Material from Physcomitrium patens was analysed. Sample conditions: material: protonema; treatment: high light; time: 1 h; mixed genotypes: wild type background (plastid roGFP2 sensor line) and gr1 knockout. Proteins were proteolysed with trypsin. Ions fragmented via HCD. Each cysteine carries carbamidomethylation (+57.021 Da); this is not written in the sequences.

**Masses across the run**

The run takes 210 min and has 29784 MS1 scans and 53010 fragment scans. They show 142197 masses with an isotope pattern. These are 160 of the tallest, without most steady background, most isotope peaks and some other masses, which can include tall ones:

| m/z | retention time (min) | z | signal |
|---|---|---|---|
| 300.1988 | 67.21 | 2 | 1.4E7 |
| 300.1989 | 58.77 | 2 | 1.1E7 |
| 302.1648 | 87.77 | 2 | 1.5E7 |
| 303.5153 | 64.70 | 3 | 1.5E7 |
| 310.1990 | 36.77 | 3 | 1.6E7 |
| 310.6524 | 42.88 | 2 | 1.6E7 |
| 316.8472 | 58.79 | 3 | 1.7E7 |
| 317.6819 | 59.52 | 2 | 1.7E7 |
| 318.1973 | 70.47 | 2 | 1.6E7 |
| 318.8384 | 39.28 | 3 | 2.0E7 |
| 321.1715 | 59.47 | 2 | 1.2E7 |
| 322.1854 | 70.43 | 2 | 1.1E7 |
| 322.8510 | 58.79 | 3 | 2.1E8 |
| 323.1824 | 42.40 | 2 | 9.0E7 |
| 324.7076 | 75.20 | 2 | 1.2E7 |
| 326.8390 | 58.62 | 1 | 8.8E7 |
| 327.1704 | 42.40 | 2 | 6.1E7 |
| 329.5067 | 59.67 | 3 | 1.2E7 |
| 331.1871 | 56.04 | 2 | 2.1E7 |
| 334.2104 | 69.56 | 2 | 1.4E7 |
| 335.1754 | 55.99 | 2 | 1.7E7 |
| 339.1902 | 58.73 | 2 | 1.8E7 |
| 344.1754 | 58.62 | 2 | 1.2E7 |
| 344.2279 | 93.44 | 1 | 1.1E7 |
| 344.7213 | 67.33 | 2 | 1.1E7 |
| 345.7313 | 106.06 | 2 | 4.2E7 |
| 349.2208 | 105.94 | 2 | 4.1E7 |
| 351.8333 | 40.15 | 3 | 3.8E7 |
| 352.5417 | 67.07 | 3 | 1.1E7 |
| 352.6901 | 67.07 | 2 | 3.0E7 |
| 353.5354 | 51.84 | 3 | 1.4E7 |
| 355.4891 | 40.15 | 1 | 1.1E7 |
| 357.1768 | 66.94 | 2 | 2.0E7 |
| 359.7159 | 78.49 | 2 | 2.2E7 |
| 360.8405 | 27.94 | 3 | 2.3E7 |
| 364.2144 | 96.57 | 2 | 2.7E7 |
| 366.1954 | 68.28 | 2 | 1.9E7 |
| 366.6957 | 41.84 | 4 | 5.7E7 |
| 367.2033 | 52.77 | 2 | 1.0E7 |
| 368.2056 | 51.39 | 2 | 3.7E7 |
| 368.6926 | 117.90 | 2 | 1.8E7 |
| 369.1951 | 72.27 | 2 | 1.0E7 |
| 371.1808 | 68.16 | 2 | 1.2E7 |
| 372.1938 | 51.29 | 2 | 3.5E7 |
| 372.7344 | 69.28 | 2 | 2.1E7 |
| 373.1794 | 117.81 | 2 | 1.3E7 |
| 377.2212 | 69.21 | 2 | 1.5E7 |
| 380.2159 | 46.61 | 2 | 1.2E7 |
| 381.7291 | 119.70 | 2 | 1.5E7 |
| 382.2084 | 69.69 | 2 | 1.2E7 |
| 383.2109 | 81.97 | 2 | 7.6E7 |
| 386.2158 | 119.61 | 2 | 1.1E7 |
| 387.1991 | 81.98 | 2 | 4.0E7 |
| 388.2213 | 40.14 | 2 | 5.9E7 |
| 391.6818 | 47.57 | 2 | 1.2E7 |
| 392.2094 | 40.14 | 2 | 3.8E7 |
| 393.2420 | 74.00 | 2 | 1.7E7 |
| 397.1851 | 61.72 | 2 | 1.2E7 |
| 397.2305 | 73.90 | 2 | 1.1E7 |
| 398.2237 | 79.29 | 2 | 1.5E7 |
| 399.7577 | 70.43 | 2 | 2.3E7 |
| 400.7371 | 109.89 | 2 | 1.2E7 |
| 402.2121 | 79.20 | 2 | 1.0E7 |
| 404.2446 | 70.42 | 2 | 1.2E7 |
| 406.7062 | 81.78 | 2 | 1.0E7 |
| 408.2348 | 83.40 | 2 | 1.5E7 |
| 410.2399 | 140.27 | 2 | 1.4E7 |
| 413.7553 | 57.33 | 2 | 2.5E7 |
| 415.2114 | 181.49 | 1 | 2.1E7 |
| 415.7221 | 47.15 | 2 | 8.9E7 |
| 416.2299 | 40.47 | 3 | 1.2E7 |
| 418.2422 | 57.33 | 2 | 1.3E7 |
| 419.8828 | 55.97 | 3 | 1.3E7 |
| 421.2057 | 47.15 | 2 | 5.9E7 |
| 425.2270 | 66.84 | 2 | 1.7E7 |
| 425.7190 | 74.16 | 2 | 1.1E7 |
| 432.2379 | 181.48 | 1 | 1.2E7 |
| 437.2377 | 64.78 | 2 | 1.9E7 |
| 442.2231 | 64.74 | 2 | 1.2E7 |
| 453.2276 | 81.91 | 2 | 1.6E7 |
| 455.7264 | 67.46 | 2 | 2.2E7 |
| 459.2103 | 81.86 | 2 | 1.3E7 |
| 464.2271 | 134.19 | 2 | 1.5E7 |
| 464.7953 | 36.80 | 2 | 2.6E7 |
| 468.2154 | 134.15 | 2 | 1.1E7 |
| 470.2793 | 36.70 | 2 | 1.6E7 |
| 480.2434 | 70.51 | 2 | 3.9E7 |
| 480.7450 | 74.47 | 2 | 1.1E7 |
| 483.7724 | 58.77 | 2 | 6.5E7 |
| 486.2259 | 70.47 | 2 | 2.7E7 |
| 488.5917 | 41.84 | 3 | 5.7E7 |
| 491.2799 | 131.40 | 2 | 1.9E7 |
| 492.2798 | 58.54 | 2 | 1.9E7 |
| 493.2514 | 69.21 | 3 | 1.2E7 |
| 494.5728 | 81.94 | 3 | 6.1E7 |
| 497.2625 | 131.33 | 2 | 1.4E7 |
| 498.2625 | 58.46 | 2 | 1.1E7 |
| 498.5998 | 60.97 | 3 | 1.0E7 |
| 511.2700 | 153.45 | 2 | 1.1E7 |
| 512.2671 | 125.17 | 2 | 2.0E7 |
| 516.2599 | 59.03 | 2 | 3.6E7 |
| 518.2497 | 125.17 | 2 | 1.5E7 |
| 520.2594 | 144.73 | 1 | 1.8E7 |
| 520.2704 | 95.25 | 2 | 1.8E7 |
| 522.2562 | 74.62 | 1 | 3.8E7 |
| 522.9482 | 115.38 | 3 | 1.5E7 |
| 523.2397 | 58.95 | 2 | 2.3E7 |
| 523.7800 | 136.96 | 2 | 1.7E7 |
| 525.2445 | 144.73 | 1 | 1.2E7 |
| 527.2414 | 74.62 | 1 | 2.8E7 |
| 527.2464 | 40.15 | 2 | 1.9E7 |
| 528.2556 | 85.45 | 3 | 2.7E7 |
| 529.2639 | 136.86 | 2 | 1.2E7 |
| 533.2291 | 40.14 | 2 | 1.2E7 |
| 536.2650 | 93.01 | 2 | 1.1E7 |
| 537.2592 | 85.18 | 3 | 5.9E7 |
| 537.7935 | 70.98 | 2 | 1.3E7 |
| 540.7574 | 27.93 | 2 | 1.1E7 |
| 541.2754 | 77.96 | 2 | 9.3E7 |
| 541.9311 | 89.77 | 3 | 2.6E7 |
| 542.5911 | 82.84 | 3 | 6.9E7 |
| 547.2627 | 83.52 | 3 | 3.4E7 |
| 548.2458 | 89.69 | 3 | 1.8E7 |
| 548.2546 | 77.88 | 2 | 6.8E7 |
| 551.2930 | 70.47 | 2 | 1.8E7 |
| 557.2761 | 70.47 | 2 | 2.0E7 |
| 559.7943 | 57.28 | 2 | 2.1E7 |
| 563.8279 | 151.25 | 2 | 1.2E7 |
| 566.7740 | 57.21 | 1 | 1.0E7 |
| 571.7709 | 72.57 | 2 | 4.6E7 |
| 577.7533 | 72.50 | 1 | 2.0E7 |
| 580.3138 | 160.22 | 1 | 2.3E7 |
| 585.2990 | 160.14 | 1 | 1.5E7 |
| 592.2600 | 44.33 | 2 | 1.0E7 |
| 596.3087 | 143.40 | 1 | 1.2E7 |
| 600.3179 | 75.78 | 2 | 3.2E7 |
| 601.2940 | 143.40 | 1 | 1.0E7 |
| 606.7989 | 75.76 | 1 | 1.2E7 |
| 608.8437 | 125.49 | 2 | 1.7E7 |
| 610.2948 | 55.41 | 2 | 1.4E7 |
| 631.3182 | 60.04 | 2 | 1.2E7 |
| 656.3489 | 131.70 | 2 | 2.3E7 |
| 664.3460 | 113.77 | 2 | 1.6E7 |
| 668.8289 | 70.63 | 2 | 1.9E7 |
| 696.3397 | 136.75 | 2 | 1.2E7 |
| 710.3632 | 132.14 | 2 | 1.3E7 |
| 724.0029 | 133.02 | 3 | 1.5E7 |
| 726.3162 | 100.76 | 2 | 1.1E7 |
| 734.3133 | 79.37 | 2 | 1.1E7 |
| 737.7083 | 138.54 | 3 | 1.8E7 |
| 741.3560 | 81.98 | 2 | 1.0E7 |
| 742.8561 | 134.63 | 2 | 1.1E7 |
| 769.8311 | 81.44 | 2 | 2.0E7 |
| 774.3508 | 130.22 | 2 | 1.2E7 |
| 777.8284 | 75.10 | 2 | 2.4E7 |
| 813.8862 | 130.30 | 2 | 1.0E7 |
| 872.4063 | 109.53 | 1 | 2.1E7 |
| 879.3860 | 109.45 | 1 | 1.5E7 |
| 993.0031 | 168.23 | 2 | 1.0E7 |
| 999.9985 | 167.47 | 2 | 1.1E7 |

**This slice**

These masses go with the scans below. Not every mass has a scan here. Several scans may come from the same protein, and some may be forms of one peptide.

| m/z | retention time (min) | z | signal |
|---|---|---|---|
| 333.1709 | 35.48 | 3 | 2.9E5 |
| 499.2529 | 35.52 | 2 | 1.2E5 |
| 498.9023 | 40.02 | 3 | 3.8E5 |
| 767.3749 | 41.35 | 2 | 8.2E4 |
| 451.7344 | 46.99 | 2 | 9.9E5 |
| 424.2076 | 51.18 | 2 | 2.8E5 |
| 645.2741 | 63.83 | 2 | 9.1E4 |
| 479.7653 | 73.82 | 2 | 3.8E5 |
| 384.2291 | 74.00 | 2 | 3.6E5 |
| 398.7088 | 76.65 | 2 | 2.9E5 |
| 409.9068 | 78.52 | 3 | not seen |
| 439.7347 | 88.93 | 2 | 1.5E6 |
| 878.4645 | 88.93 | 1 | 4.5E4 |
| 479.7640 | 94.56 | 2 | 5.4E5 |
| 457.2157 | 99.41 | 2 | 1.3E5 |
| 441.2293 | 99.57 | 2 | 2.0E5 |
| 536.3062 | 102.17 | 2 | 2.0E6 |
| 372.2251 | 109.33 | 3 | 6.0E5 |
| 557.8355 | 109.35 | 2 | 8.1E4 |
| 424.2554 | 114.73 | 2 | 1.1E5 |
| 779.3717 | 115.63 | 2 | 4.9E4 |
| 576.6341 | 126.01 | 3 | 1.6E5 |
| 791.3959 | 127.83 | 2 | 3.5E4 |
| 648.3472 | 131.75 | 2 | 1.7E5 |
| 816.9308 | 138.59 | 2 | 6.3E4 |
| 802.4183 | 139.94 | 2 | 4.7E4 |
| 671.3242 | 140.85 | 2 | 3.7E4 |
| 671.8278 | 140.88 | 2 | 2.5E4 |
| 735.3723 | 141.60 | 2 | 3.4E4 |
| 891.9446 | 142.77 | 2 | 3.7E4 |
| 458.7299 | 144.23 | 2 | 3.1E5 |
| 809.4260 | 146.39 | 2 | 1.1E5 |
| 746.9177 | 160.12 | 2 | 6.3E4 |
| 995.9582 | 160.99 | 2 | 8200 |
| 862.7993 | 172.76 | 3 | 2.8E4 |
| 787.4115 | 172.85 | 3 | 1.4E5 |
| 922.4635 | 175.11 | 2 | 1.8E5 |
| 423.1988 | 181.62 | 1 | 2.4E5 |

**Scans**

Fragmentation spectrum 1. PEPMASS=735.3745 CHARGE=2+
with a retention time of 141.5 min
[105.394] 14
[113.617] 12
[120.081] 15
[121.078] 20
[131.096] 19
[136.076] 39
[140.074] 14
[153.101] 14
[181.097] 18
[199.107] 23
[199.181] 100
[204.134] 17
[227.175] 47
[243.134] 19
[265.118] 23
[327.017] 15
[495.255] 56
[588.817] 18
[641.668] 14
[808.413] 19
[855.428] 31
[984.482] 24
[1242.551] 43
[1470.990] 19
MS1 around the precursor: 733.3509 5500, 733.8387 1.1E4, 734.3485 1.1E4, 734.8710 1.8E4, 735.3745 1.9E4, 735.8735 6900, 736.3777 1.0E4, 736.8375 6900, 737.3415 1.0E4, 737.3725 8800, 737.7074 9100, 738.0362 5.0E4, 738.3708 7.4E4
Best hit: IIEEEFNVSGFGK isolated at M+1 (probable)
Ion assignments:
204.134 → y2
495.255 → y5
855.428 → y8
984.482 → y9
1242.551 → y11
227.175 → b2
199.181 → a2
243.134 → int(IE)
120.081 → immonium F

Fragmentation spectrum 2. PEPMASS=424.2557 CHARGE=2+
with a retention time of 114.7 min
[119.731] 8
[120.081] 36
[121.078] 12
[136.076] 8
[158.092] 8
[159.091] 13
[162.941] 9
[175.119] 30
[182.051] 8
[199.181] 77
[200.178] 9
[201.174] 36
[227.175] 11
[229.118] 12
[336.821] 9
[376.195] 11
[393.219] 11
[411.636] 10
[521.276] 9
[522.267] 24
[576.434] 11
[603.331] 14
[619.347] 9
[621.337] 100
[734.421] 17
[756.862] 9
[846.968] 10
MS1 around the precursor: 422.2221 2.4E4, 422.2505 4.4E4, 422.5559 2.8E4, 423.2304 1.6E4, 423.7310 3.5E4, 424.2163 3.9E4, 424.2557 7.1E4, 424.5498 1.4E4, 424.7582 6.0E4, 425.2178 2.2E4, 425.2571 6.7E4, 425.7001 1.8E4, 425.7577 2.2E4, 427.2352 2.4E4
Best hit: LIVEFAR (confident)
Ion assignments:
175.119 → y1
393.219 → y3
522.267 → y4
621.337 → y5
734.421 → y6
227.175 → b2
158.092 → y1-NH3
376.195 → y3-NH3
603.331 → y5-H2O
199.181 → a2
229.118 → int(VE)
120.081 → immonium F

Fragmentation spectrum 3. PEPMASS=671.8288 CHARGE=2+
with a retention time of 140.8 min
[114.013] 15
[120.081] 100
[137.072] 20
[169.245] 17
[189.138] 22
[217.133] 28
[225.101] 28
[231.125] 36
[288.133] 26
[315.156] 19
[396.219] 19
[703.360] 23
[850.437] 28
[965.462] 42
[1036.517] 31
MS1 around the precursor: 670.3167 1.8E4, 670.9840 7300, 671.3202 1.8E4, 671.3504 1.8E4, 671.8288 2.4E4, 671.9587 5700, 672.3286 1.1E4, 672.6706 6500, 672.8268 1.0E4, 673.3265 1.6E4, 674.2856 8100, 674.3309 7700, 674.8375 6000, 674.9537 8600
Best hit: GTFADFESAIQR isolated at M+1 (probable)
Ion assignments:
703.360 → y6
850.437 → y7
965.462 → y8
1036.517 → y9
288.133 → b3-H2O
120.081 → immonium F

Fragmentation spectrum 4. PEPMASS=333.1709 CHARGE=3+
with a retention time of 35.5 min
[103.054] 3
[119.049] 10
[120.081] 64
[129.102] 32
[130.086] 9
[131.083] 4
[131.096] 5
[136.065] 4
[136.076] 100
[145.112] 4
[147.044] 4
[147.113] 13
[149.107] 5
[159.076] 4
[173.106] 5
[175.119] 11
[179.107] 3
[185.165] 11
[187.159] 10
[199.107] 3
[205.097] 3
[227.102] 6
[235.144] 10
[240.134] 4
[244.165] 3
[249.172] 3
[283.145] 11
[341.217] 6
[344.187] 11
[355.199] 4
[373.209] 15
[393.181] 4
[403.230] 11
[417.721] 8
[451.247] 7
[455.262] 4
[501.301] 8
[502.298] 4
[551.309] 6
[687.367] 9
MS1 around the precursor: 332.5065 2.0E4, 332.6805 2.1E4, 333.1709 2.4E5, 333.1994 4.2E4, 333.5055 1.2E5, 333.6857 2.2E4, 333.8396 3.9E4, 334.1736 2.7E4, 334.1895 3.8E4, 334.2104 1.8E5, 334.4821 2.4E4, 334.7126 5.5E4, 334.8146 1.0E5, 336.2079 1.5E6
Best hit: YFGEKPEK (confident)
Ion assignments:
147.113 → y1
373.209 → y3
501.301 → y4
687.367 → y6
344.187 → y6 2+
417.721 → y7 2+
129.102 → y1-H2O
130.086 → y1-NH3
355.199 → y3-H2O
283.145 → a2
199.107 → int(PE-CO)
205.097 → int(FG)
227.102 → int(PE)
120.081 → immonium F
136.076 → immonium Y

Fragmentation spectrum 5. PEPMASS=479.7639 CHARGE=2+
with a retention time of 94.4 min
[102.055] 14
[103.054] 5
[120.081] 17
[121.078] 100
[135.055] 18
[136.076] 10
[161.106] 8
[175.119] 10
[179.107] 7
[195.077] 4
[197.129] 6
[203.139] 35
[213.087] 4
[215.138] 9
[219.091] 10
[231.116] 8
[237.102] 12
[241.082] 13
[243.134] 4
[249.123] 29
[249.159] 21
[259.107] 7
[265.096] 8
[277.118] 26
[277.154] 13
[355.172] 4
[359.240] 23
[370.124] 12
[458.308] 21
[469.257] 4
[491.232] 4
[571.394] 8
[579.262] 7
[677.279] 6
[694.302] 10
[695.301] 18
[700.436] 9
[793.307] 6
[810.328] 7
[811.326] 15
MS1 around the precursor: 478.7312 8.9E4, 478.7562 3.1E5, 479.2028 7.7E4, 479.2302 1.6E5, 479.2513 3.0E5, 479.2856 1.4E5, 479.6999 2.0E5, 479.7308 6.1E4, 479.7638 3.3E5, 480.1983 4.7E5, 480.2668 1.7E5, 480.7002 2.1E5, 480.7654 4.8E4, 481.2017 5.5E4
Best hit: EEELVAIR (probable)
Ion assignments:
175.119 → y1
359.240 → y3
458.308 → y4
571.394 → y5
700.436 → y6
241.082 → b2-H2O
370.124 → b3-H2O
102.055 → a1

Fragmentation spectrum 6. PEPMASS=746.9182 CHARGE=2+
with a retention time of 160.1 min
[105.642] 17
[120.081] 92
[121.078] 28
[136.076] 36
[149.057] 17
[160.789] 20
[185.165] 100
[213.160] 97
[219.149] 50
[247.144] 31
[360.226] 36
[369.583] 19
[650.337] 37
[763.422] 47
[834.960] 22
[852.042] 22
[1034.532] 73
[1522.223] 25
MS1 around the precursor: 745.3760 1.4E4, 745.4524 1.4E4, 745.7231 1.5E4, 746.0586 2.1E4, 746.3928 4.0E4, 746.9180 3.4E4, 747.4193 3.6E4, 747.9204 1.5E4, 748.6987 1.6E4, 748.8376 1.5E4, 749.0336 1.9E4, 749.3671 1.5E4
Best hit: LVFVDGVISESLSK (probable)
Ion assignments:
650.337 → y6
763.422 → y7
1034.532 → y10
213.160 → b2
360.226 → b3
185.165 → a2
219.149 → int(VF-CO)
247.144 → int(VF)
120.081 → immonium F

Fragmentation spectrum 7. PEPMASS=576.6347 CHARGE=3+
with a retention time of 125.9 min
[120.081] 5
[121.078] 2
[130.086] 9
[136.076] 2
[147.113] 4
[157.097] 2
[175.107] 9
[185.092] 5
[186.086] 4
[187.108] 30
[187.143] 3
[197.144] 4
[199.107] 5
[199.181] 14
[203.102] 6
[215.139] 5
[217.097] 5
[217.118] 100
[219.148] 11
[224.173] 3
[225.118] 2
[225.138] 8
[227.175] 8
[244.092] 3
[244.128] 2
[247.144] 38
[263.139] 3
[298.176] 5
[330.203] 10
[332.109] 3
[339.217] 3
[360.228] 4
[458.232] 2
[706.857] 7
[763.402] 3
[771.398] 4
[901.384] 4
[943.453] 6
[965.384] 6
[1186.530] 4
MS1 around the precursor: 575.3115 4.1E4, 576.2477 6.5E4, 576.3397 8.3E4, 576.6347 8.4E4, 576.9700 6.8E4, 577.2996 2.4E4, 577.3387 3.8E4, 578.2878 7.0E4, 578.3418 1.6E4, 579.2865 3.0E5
Best hit: TTILIDQGDADKFYK (probable)
Ion assignments:
147.113 → y1
771.398 → y6
943.453 → y8
1186.530 → y10
706.857 → y12 2+
763.402 → y13 2+
203.102 → b2
130.086 → y1-NH3
185.092 → b2-H2O
298.176 → b3-H2O
175.107 → a2
120.081 → immonium F
136.076 → immonium Y

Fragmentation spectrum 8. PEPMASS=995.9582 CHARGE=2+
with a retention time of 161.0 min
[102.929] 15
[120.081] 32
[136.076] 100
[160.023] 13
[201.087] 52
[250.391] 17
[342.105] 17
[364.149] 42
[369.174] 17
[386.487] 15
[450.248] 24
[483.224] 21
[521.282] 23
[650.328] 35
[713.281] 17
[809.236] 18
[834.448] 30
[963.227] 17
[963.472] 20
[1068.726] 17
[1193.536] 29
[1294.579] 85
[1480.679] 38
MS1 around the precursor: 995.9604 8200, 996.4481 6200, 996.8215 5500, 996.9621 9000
Best hit: AEYFSVTDDEALEAFQR (confident)
Ion assignments:
450.248 → y3
521.282 → y4
650.328 → y5
834.448 → y7
963.472 → y8
1193.536 → y10
1294.579 → y11
1480.679 → y13
201.087 → b2
364.149 → b3
120.081 → immonium F
136.076 → immonium Y

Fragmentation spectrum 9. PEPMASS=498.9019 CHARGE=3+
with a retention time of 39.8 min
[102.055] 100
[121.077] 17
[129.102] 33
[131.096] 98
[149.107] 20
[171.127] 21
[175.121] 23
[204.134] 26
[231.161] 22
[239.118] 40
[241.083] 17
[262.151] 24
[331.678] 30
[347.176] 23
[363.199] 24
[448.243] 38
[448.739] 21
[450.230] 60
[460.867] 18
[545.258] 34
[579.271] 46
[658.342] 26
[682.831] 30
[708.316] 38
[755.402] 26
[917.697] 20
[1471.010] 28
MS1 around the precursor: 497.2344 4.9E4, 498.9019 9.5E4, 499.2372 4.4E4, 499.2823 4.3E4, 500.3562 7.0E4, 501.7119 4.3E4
Best hit: KEEASLEEESTSR (confident)
Ion assignments:
175.121 → y1
262.151 → y2
363.199 → y3
450.230 → y4
579.271 → y5
708.316 → y6
545.258 → b5
658.342 → b6
102.055 → immonium E

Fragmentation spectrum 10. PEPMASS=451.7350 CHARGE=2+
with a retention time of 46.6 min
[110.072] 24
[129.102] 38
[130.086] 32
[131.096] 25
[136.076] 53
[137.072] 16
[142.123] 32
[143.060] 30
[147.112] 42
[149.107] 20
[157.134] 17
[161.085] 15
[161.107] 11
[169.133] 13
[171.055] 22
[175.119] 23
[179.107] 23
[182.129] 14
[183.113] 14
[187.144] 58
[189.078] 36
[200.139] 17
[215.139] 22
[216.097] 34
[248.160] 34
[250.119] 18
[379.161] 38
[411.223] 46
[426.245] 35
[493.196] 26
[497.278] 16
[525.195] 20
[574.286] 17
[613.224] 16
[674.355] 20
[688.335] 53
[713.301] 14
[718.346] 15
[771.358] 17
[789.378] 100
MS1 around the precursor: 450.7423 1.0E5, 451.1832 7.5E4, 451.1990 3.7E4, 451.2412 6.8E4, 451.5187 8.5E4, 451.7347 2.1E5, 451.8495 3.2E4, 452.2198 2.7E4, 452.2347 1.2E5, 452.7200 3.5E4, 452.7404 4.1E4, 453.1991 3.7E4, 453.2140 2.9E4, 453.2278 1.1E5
Best hit: ITNYYTK (confident)
Ion assignments:
147.112 → y1
248.160 → y2
411.223 → y3
574.286 → y4
688.335 → y5
789.378 → y6
215.139 → b2
129.102 → y1-H2O
130.086 → y1-NH3
187.144 → a2
216.097 → int(TN)
379.161 → int(TNY)
136.076 → immonium Y

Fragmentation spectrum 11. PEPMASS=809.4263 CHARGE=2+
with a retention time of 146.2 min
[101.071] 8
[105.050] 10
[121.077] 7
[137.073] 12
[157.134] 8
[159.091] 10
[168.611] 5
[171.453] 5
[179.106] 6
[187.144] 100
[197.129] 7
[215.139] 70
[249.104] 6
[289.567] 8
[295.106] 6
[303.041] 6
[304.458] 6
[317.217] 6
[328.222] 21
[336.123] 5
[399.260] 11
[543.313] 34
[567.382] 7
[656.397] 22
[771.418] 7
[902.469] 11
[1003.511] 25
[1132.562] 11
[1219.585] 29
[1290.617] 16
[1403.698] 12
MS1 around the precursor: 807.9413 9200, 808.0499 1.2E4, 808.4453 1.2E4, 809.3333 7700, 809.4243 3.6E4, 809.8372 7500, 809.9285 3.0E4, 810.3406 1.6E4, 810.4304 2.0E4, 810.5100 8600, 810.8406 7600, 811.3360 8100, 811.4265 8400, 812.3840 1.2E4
Best hit: TILASETMDLPEGIK (confident)
Ion assignments:
317.217 → y3
543.313 → y5
656.397 → y6
771.418 → y7
902.469 → y8
1003.511 → y9
1132.562 → y10
1219.585 → y11
1290.617 → y12
1403.698 → y13
215.139 → b2
328.222 → b3
399.260 → b4
197.129 → b2-H2O
187.144 → a2

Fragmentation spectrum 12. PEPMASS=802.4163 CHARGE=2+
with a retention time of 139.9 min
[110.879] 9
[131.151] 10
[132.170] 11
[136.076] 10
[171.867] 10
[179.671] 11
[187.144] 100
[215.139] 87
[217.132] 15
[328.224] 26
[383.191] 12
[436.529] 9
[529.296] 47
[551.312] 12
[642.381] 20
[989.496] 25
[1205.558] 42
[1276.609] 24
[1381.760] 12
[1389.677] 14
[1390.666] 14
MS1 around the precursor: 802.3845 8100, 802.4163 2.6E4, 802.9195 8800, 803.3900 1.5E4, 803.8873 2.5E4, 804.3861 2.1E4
Best hit: TILASETMDLPEGVK (probable)
Ion assignments:
529.296 → y5
642.381 → y6
989.496 → y9
1205.558 → y11
1276.609 → y12
1389.677 → y13
215.139 → b2
328.224 → b3
187.144 → a2
383.191 → int(PEGV)

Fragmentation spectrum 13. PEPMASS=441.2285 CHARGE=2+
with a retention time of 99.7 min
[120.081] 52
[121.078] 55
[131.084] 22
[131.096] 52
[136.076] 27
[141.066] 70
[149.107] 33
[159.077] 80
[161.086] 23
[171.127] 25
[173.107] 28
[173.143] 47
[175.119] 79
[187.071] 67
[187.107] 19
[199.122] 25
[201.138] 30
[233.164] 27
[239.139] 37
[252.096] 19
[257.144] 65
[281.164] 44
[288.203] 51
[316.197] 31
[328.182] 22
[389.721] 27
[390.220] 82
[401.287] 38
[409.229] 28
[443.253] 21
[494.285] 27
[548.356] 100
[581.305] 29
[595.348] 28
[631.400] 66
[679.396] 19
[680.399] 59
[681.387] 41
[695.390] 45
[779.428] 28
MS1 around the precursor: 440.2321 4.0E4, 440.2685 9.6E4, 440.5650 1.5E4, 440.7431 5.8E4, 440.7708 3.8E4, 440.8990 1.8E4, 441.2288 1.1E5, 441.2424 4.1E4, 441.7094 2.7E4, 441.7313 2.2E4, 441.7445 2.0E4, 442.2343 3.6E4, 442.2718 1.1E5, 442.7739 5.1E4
Best hit: GEM(+15.99)FLLR (probable)
Ion assignments:
175.119 → y1
288.203 → y2
401.287 → y3
548.356 → y4
695.390 → y5
187.071 → b2
159.077 → a2
409.229 → parent-CH4SO 2+
120.081 → immonium F

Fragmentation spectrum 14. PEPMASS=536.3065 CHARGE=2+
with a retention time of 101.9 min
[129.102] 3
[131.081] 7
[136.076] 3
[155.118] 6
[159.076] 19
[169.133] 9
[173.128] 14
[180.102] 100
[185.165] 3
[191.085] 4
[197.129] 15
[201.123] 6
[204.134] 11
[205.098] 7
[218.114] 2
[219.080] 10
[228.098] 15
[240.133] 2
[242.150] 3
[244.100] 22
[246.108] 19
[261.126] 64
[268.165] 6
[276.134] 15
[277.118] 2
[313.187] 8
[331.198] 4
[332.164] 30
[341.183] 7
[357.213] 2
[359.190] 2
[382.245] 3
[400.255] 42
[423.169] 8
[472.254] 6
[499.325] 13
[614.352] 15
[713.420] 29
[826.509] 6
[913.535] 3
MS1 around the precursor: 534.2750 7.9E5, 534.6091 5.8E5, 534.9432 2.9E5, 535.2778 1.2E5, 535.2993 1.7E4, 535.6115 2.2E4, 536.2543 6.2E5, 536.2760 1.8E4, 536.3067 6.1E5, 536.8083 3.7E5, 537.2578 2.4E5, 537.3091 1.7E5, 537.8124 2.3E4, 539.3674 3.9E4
Best hit: TGSIVDVPVGK (confident)
Ion assignments:
204.134 → y2
400.255 → y4
499.325 → y5
614.352 → y6
713.420 → y7
357.213 → y7 2+
826.509 → y8
913.535 → y9
159.076 → b2
246.108 → b3
359.190 → b4
129.102 → y1-H2O
382.245 → y4-H2O
228.098 → b3-H2O
341.183 → b4-H2O
131.081 → a2
218.114 → a3
331.198 → a4

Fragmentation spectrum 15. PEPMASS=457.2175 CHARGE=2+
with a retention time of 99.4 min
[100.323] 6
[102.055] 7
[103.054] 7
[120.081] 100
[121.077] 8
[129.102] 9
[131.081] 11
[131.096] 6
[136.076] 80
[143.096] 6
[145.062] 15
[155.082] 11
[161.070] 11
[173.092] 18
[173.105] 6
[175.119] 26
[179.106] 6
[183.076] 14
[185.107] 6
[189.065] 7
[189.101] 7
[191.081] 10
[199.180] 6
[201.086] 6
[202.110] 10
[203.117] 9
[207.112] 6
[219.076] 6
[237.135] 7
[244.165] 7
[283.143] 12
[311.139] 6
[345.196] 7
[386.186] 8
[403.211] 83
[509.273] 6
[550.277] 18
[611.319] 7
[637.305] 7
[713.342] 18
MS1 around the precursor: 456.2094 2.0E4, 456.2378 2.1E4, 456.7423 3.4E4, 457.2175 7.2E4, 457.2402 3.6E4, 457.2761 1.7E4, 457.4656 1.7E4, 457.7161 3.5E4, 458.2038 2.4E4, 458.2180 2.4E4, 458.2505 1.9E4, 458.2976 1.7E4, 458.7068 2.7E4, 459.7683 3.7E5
Best hit: EAYFPMR (probable)
Ion assignments:
175.119 → y1
403.211 → y3
550.277 → y4
713.342 → y5
201.086 → b2
386.186 → y3-NH3
183.076 → b2-H2O
102.055 → a1
173.092 → a2
283.143 → int(YF-CO)
311.139 → int(YF)
120.081 → immonium F
136.076 → immonium Y

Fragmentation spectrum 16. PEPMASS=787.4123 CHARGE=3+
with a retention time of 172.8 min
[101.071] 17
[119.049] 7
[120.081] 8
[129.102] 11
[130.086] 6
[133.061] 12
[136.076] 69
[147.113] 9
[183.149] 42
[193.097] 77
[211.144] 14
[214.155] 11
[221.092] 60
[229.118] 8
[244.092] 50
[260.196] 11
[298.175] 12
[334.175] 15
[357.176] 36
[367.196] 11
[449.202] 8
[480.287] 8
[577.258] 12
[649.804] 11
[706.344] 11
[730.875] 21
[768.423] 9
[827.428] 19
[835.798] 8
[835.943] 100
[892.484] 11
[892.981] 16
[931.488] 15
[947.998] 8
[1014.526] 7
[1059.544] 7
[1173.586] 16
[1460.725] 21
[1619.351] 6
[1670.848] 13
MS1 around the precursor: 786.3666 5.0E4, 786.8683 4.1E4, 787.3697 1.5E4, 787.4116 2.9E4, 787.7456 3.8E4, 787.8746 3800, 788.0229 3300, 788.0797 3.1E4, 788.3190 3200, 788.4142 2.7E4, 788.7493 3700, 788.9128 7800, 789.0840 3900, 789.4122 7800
Best hit: GYLDQIPISSINQYEHELLK (confident)
Ion assignments:
147.113 → y1
260.196 → y2
768.423 → y6
931.488 → y7
1059.544 → y8
1173.586 → y9
1460.725 → y12
730.875 → y12 2+
1670.848 → y14
835.943 → y14 2+
892.484 → y15 2+
221.092 → b2
334.175 → b3
449.202 → b4
577.258 → b5
129.102 → y1-H2O
130.086 → y1-NH3
827.428 → y14-NH3 2+
947.998 → y16-NH3 2+
193.097 → a2
183.149 → int(IP-CO)
211.144 → int(IP)
229.118 → int(LD)
244.092 → int(DQ)
298.175 → int(PIS)
357.176 → int(LDQ)
101.071 → immonium Q
136.076 → immonium Y
892.981 → y15 2+ iso1

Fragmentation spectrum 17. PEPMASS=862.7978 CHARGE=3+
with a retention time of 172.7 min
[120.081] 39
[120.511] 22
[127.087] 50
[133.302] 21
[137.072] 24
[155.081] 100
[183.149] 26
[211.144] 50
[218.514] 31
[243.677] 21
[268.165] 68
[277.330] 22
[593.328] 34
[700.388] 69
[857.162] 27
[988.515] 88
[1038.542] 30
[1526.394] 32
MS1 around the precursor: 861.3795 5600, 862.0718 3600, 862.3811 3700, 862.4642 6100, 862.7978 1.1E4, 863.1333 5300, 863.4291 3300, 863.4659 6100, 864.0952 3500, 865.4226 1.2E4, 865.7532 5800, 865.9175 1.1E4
Best hit: GPLLETPIVSEEGLEALHPIDLDK isolated at M+1 (possible)
Ion assignments:
700.388 → y6
1038.542 → y19 2+
155.081 → b2
268.165 → b3
137.072 → b2-H2O
593.328 → b6-H2O
127.087 → a2
183.149 → int(PL-CO)
211.144 → int(PL)

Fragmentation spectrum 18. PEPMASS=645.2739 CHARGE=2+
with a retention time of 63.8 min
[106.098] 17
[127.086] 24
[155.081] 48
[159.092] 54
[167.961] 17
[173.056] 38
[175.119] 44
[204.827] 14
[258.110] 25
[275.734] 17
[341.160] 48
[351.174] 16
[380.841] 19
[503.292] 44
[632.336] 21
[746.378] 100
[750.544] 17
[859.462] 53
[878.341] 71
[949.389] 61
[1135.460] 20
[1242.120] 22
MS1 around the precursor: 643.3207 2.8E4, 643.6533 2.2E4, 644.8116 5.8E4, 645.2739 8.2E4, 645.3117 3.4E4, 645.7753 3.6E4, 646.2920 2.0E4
Best hit: GPWAGSDEDEAR (probable)
Ion assignments:
175.119 → y1
878.341 → y8
949.389 → y9
1135.460 → y10
155.081 → b2
341.160 → b3
127.086 → a2
159.092 → immonium W

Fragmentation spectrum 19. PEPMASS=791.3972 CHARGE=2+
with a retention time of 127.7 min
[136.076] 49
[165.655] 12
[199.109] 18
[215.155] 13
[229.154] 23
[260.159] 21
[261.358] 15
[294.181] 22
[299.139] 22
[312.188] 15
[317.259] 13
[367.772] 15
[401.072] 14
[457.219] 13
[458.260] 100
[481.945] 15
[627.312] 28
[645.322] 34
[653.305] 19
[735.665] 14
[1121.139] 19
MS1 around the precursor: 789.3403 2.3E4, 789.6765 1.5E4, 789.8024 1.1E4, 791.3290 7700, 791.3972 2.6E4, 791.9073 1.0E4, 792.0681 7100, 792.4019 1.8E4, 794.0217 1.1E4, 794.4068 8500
Best hit: no peptide assigned

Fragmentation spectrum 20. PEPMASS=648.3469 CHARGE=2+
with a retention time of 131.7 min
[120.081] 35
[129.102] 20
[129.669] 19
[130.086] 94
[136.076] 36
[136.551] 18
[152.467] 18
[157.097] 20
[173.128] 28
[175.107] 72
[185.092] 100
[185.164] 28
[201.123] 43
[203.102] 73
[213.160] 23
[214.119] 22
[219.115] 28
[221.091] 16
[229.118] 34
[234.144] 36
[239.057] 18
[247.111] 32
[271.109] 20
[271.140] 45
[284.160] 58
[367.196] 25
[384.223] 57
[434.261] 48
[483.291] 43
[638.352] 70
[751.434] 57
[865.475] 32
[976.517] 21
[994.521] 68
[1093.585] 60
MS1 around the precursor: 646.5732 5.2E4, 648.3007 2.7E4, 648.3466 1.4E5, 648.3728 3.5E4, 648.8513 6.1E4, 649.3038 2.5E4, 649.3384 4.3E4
Best hit: TTVENLGFSLSK (confident)
Ion assignments:
234.144 → y2
434.261 → y4
638.352 → y6
751.434 → y7
865.475 → y8
994.521 → y9
1093.585 → y10
203.102 → b2
129.102 → y1-H2O
130.086 → y1-NH3
976.517 → y9-H2O
185.092 → b2-H2O
284.160 → b3-H2O
175.107 → a2
173.128 → int(TV-CO)
201.123 → int(TV)
229.118 → int(VE)
120.081 → immonium F

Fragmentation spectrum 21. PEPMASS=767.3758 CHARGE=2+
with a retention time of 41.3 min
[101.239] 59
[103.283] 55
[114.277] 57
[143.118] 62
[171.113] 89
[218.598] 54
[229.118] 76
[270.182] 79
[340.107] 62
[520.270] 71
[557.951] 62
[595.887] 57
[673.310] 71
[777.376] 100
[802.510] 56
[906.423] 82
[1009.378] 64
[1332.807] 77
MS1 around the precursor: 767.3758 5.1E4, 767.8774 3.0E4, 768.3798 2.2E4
Best hit: AVVETQEQEGGSTAK (probable)
Ion assignments:
520.270 → y6
777.376 → y8
906.423 → y9
171.113 → b2
270.182 → b3
143.118 → a2
229.118 → int(VE)

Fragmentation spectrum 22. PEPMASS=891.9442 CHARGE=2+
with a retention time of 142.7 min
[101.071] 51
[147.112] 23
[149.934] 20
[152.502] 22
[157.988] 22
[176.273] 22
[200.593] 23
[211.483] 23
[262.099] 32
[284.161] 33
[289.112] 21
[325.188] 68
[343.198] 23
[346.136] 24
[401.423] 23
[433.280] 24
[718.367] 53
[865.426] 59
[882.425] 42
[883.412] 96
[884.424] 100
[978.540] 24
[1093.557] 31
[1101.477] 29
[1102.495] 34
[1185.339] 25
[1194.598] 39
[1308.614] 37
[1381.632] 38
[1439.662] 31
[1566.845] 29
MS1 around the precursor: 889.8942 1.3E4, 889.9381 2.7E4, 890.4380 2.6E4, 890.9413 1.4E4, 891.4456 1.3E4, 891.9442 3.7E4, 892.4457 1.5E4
Best hit: LTQMNTDLFGGGDSVVK isolated at M+1 (probable)
Ion assignments:
147.112 → y1
718.367 → y8
865.426 → y9
978.540 → y10
1093.557 → y11
1194.598 → y12
1439.662 → y14
343.198 → b3
325.188 → b3-H2O
882.425 → parent-H2O 2+
101.071 → immonium Q

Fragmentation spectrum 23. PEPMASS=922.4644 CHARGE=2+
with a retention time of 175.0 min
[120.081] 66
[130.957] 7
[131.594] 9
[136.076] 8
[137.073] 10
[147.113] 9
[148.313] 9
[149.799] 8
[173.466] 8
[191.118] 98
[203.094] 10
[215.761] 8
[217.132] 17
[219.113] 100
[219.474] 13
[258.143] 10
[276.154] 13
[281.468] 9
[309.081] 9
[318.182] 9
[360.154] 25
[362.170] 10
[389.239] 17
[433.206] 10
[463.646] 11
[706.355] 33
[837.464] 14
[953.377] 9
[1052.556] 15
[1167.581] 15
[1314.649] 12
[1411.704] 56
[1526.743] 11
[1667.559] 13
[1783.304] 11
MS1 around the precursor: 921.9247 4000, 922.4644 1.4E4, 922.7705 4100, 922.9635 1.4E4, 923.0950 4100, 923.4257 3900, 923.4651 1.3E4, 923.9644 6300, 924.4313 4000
Best hit: AFVDPFDSQTSFLLEK (confident)
Ion assignments:
147.113 → y1
276.154 → y2
389.239 → y3
837.464 → y7
1052.556 → y9
1167.581 → y10
1314.649 → y11
1411.704 → y12
706.355 → y12 2+
1526.743 → y13
219.113 → b2
318.182 → b3
433.206 → b4
258.143 → y2-H2O
191.118 → a2
360.154 → int(DPF)
362.170 → int(FVD)
120.081 → immonium F

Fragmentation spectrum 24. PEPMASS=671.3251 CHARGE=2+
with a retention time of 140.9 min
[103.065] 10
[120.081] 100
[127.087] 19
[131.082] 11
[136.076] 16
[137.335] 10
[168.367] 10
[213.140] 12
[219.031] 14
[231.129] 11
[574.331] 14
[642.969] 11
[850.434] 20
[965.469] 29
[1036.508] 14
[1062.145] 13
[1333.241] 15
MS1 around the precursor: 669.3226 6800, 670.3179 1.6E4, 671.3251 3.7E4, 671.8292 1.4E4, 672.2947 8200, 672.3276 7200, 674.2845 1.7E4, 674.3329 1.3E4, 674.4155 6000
Best hit: GTFADFESAIQR (probable)
Ion assignments:
574.331 → y5
850.434 → y7
965.469 → y8
1036.508 → y9
131.082 → a2
120.081 → immonium F

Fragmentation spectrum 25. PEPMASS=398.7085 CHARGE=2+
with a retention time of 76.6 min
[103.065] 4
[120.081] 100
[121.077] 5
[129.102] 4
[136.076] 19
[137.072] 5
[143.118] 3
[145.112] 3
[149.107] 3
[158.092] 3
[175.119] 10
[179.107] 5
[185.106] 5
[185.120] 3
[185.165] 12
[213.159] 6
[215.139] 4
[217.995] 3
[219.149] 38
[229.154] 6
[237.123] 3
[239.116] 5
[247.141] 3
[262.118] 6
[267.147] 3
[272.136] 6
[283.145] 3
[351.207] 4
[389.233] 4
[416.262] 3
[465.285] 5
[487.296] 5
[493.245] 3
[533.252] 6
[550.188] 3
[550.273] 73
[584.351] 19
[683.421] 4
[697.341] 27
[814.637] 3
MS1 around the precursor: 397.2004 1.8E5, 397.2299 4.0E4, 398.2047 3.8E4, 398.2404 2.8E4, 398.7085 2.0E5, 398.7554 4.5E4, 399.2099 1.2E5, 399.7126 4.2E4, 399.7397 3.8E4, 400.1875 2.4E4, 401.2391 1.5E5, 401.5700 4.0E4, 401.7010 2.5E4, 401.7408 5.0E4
Best hit: VFGGFNR (likely)
Ion assignments:
175.119 → y1
493.245 → y4
550.273 → y5
697.341 → y6
247.141 → b2
158.092 → y1-NH3
272.136 → y2-NH3
533.252 → y5-NH3
219.149 → a2
262.118 → int(FN)
120.081 → immonium F

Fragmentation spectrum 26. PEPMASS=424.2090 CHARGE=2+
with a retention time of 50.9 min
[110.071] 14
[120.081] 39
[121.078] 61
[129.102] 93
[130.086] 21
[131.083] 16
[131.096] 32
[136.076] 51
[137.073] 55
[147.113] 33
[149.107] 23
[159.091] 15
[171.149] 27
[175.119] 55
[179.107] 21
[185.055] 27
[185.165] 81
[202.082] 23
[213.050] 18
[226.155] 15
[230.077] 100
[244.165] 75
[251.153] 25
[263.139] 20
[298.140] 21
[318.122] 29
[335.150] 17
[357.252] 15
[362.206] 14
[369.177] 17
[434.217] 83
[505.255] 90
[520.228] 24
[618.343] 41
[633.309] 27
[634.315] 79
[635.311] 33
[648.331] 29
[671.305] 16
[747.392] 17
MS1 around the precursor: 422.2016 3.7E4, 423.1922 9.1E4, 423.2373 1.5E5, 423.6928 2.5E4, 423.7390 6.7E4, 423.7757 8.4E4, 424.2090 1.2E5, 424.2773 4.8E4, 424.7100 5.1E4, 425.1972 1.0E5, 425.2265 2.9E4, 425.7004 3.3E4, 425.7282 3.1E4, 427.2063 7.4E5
Best hit: DNLAVCR (probable)
Ion assignments:
175.119 → y1
335.150 → y2
434.217 → y3
505.255 → y4
618.343 → y5
230.077 → b2
318.122 → y2-NH3
213.050 → b2-NH3
202.082 → a2

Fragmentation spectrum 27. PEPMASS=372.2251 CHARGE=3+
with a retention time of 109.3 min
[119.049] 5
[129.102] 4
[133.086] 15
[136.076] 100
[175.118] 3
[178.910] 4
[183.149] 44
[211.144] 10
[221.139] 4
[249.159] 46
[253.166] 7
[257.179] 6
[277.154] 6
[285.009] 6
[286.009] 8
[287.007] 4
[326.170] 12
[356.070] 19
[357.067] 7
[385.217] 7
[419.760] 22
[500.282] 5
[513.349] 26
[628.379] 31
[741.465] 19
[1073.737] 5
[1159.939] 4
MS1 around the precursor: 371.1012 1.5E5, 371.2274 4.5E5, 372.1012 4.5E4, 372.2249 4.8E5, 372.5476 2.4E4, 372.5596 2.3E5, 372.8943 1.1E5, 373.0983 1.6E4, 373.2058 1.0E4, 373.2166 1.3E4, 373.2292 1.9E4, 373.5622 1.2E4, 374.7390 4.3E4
Best hit: YLPIDLRPK (probable); or YIPIDLRPK (unlikely)
Ion assignments for the first candidate:
513.349 → y4
257.179 → y4 2+
628.379 → y5
741.465 → y6
419.760 → y7 2+
277.154 → b2
129.102 → y1-H2O
249.159 → a2
183.149 → int(LP-CO)
211.144 → int(LP)
326.170 → int(PID)
385.217 → int(DLR)
136.076 → immonium Y

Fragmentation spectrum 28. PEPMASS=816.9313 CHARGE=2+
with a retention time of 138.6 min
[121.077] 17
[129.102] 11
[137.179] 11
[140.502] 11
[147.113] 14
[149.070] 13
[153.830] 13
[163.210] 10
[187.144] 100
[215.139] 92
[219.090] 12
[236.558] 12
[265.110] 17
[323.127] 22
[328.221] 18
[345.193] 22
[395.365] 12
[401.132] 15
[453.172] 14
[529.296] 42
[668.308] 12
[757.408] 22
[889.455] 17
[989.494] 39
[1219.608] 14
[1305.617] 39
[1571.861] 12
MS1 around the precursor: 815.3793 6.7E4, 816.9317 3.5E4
Best hit: TILSTQTMDLPEGVK (probable)
Ion assignments:
147.113 → y1
529.296 → y5
757.408 → y7
989.494 → y9
1305.617 → y12
215.139 → b2
328.221 → b3
129.102 → y1-H2O
187.144 → a2

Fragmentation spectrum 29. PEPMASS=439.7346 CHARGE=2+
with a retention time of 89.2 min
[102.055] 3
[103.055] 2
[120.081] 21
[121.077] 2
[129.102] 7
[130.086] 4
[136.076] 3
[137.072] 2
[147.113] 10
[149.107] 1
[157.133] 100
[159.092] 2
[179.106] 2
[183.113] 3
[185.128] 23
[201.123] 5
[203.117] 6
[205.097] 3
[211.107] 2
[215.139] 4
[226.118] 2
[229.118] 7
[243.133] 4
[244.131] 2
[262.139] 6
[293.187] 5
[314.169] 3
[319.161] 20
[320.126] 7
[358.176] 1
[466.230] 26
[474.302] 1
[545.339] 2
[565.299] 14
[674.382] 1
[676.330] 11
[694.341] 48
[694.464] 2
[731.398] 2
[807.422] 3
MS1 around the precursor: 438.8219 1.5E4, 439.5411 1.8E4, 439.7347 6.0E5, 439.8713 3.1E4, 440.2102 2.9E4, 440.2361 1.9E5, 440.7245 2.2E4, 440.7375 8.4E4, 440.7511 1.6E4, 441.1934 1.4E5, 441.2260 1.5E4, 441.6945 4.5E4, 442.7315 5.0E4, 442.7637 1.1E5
Best hit: AIEVFGDK (confident)
Ion assignments:
147.113 → y1
262.139 → y2
319.161 → y3
466.230 → y4
565.299 → y5
694.341 → y6
807.422 → y7
185.128 → b2
314.169 → b3
129.102 → y1-H2O
130.086 → y1-NH3
244.131 → y2-H2O
676.330 → y6-H2O
157.133 → a2
201.123 → int(EV-CO)
205.097 → int(FG)
211.107 → int(EV-H2O)
215.139 → int(IE-CO)
229.118 → int(EV)
243.133 → int(IE)
320.126 → int(FGD)
102.055 → immonium E
120.081 → immonium F

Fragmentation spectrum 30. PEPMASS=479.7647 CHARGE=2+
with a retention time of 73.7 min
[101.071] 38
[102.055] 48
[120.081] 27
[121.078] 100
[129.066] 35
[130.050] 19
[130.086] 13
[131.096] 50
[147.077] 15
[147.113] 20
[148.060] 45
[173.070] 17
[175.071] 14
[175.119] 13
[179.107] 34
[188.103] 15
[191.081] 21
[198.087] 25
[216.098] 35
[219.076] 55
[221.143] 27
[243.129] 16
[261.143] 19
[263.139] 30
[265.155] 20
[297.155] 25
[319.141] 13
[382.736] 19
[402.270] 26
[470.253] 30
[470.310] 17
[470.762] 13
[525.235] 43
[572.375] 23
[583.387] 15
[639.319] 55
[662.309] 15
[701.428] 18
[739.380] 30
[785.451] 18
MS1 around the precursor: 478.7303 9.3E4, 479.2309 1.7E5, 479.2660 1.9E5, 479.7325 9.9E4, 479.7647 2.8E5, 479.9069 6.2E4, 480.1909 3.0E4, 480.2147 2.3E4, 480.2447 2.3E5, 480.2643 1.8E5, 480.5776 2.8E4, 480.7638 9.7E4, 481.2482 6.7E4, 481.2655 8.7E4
Best hit: GAEEAVAAIK (confident)
Ion assignments:
147.113 → y1
402.270 → y4
572.375 → y6
701.428 → y7
129.066 → b2
130.086 → y1-NH3
101.071 → a2
470.762 → parent-H2O 2+
102.055 → immonium E

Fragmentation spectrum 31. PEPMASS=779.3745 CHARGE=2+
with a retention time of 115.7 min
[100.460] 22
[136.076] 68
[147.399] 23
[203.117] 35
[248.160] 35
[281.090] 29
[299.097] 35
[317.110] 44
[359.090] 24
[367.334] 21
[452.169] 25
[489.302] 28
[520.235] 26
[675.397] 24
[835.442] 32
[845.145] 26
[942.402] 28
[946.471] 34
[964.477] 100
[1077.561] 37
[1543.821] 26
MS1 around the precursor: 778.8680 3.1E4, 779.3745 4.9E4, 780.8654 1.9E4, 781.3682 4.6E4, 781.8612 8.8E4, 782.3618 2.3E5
Best hit: GGSDYIECSVQITK isolated at M+1 (confident)
Ion assignments:
248.160 → y2
489.302 → y4
675.397 → y6
835.442 → y7
964.477 → y8
1077.561 → y9
317.110 → b4
946.471 → y8-H2O
299.097 → b4-H2O
136.076 → immonium Y

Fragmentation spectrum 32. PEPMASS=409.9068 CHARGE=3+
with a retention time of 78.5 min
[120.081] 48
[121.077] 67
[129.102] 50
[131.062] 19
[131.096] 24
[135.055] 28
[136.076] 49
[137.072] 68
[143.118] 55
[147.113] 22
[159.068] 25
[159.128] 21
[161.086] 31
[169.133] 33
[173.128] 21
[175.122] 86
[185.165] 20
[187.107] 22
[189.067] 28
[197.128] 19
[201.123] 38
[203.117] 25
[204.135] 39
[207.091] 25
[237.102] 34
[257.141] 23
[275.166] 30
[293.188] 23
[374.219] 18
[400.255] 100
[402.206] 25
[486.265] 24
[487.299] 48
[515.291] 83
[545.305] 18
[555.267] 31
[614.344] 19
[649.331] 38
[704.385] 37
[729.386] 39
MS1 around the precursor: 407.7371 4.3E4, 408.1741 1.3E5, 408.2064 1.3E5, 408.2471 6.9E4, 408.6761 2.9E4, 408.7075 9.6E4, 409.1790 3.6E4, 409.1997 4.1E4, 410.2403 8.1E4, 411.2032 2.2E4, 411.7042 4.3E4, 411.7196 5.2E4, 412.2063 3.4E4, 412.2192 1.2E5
Relative to scan 14, this peptide measures about 156.10 Da heavier. The peaks in common include that scan's y2, y4 and y6. Shifted by that mass: that scan's b3 to 402.206 (b4 here), b4 to 515.291 (b5 here).
Best hit: RTGSIVDVPVGK (confident)
Ion assignments:
147.113 → y1
204.135 → y2
400.255 → y4
614.344 → y6
402.206 → b4
515.291 → b5
729.386 → b7
129.102 → y1-H2O
187.107 → y2-NH3
487.299 → a5

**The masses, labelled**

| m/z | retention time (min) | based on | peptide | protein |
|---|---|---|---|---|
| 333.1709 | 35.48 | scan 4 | YFGEKPEK | Uncharacterized protein (A9TKY9) |
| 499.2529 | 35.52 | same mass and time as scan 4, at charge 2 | YFGEKPEK | Uncharacterized protein (A9TKY9) |
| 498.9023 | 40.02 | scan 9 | KEEASLEEESTSR | Uncharacterized protein (A9TKY9) |
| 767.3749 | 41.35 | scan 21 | AVVETQEQEGGSTAK | proline--tRNA ligase (A0A2K1IQ94) |
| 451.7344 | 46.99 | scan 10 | ITNYYTK | atp1 |
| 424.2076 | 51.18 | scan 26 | DNLAVCR | glycerophosphodiester phosphodiesterase (A0A2K1L3B1) |
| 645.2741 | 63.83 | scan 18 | GPWAGSDEDEAR | proline--tRNA ligase (A0A2K1IQ94) |
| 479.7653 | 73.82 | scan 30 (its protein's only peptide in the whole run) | GAEEAVAAIK | Uncharacterized protein (A0A2K1L326) (rests on one peptide) |
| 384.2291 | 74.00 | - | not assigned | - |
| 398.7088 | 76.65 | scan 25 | VFGGFNR (uncertain) | S-formylglutathione hydrolase (A0A2K1JU13), if the peptide is right |
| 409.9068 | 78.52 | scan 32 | RTGSIVDVPVGK | atp1 |
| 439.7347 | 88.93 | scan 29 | AIEVFGDK | Uncharacterized protein (A0A2K1L8U0) |
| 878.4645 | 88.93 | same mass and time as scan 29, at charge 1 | AIEVFGDK | Uncharacterized protein (A0A2K1L8U0) |
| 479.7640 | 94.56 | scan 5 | EEELVAIR | Large ribosomal subunit protein uL29c (A0A2K1JDX7) |
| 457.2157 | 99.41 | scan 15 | EAYFPMR | 60S ribosomal protein L35 (A9SPV0) |
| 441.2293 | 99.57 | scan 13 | GEM(+15.99)FLLR | Large ribosomal subunit protein uL29c (A0A2K1JDX7) |
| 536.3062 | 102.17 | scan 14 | TGSIVDVPVGK | atp1 |
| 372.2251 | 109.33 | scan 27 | YLPIDLRPK | 60S ribosomal protein L35 (A9SPV0) |
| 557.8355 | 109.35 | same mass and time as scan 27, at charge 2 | YLPIDLRPK | 60S ribosomal protein L35 (A9SPV0) |
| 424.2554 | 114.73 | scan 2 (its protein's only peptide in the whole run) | LIVEFAR | Uncharacterized protein (A0A7I4ASK3) (rests on one peptide) |
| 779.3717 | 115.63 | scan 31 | GGSDYIECSVQITK isolated at M+1 | glycerophosphodiester phosphodiesterase (A0A2K1L3B1) |
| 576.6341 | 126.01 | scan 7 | TTILIDQGDADKFYK | S-formylglutathione hydrolase (A0A2K1JU13) |
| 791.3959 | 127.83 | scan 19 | not assigned | - |
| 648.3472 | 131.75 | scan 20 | TTVENLGFSLSK | Uncharacterized protein (A0A2K1L8U0) |
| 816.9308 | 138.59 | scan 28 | TILSTQTMDLPEGVK | a variant or close relative of Large ribosomal subunit protein uL6 alpha-beta domain-containing protein (A9SHH6) |
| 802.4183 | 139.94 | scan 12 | TILASETMDLPEGVK | a variant or close relative of Large ribosomal subunit protein uL6 alpha-beta domain-containing protein (A9SHH6) |
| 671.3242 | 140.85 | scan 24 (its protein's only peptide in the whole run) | GTFADFESAIQR | Exocyst subunit Exo70 family protein (A0A2K1KJV2) (rests on one peptide) |
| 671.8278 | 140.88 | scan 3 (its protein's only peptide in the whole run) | GTFADFESAIQR isolated at M+1 | Exocyst subunit Exo70 family protein (A0A2K1KJV2) (rests on one peptide) |
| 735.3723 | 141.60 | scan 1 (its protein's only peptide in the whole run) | IIEEEFNVSGFGK isolated at M+1 | Nicotinate phosphoribosyltransferase (A0A2K1IFQ1) (rests on one peptide) |
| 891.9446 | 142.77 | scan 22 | LTQMNTDLFGGGDSVVK isolated at M+1 | Coatomer subunit alpha (A0A2K1L2U3) |
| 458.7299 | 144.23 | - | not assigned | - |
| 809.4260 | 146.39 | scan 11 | TILASETMDLPEGIK | Large ribosomal subunit protein uL6 alpha-beta domain-containing protein (A9SHH6) |
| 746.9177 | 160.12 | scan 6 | LVFVDGVISESLSK | Uncharacterized protein (A0A7I4ACU3) |
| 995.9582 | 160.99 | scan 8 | AEYFSVTDDEALEAFQR | Tryptophan synthase (A0A7I4C9R9) |
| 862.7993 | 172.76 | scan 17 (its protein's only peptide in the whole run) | GPLLETPIVSEEGLEALHPIDLDK isolated at M+1 (uncertain) | Uroporphyrinogen decarboxylase (A0A2K1J1D0), if the peptide is right (rests on one peptide) |
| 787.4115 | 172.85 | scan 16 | GYLDQIPISSINQYEHELLK | atp1 |
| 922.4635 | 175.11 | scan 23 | AFVDPFDSQTSFLLEK | glycerophosphodiester phosphodiesterase (A0A2K1L3B1) |
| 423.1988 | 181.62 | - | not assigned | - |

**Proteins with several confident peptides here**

- Scans 4 and 9: 2 peptides of Uncharacterized protein (LOC112291540, A9TKY9). These scans cover residues 336-343 and 675-687 of its 860 residues.
- Scans 5 and 13: 2 peptides of Large ribosomal subunit protein uL29c (LOC112292477, A0A2K1JDX7). These scans cover residues 72-79 and 95-101 of its 160 residues.
- Scans 10, 14, 16 and 32: 4 peptides of ATP synthase subunit alpha (atp1, Q1XGA4). These scans cover residues 22-28, 96-107 and 458-477 of its 518 residues.
- Scans 11, 12 and 28: 3 peptides of Large ribosomal subunit protein uL6 alpha-beta domain-containing protein (LOC112291916, A9SHH6) or of its close relatives.
- Scans 15 and 27: 2 peptides of 60S ribosomal protein L35 (LOC112280881, A9SPV0). These scans cover residues 78-86 and 111-117 of its 123 residues.
- Scans 18 and 21: 2 peptides of proline--tRNA ligase (LOC112274410, A0A2K1IQ94). These scans cover residues 95-109 and 555-566 of its 606 residues.
- Scans 20 and 29: 2 peptides of Uncharacterized protein (LOC112290072, A0A2K1L8U0). These scans cover residues 87-94 and 131-142 of its 227 residues.
- Scans 23, 26 and 31: 3 peptides of glycerophosphodiester phosphodiesterase (LOC112274734, A0A2K1L3B1). These scans cover residues 81-87, 405-418 and 605-620 of its 779 residues.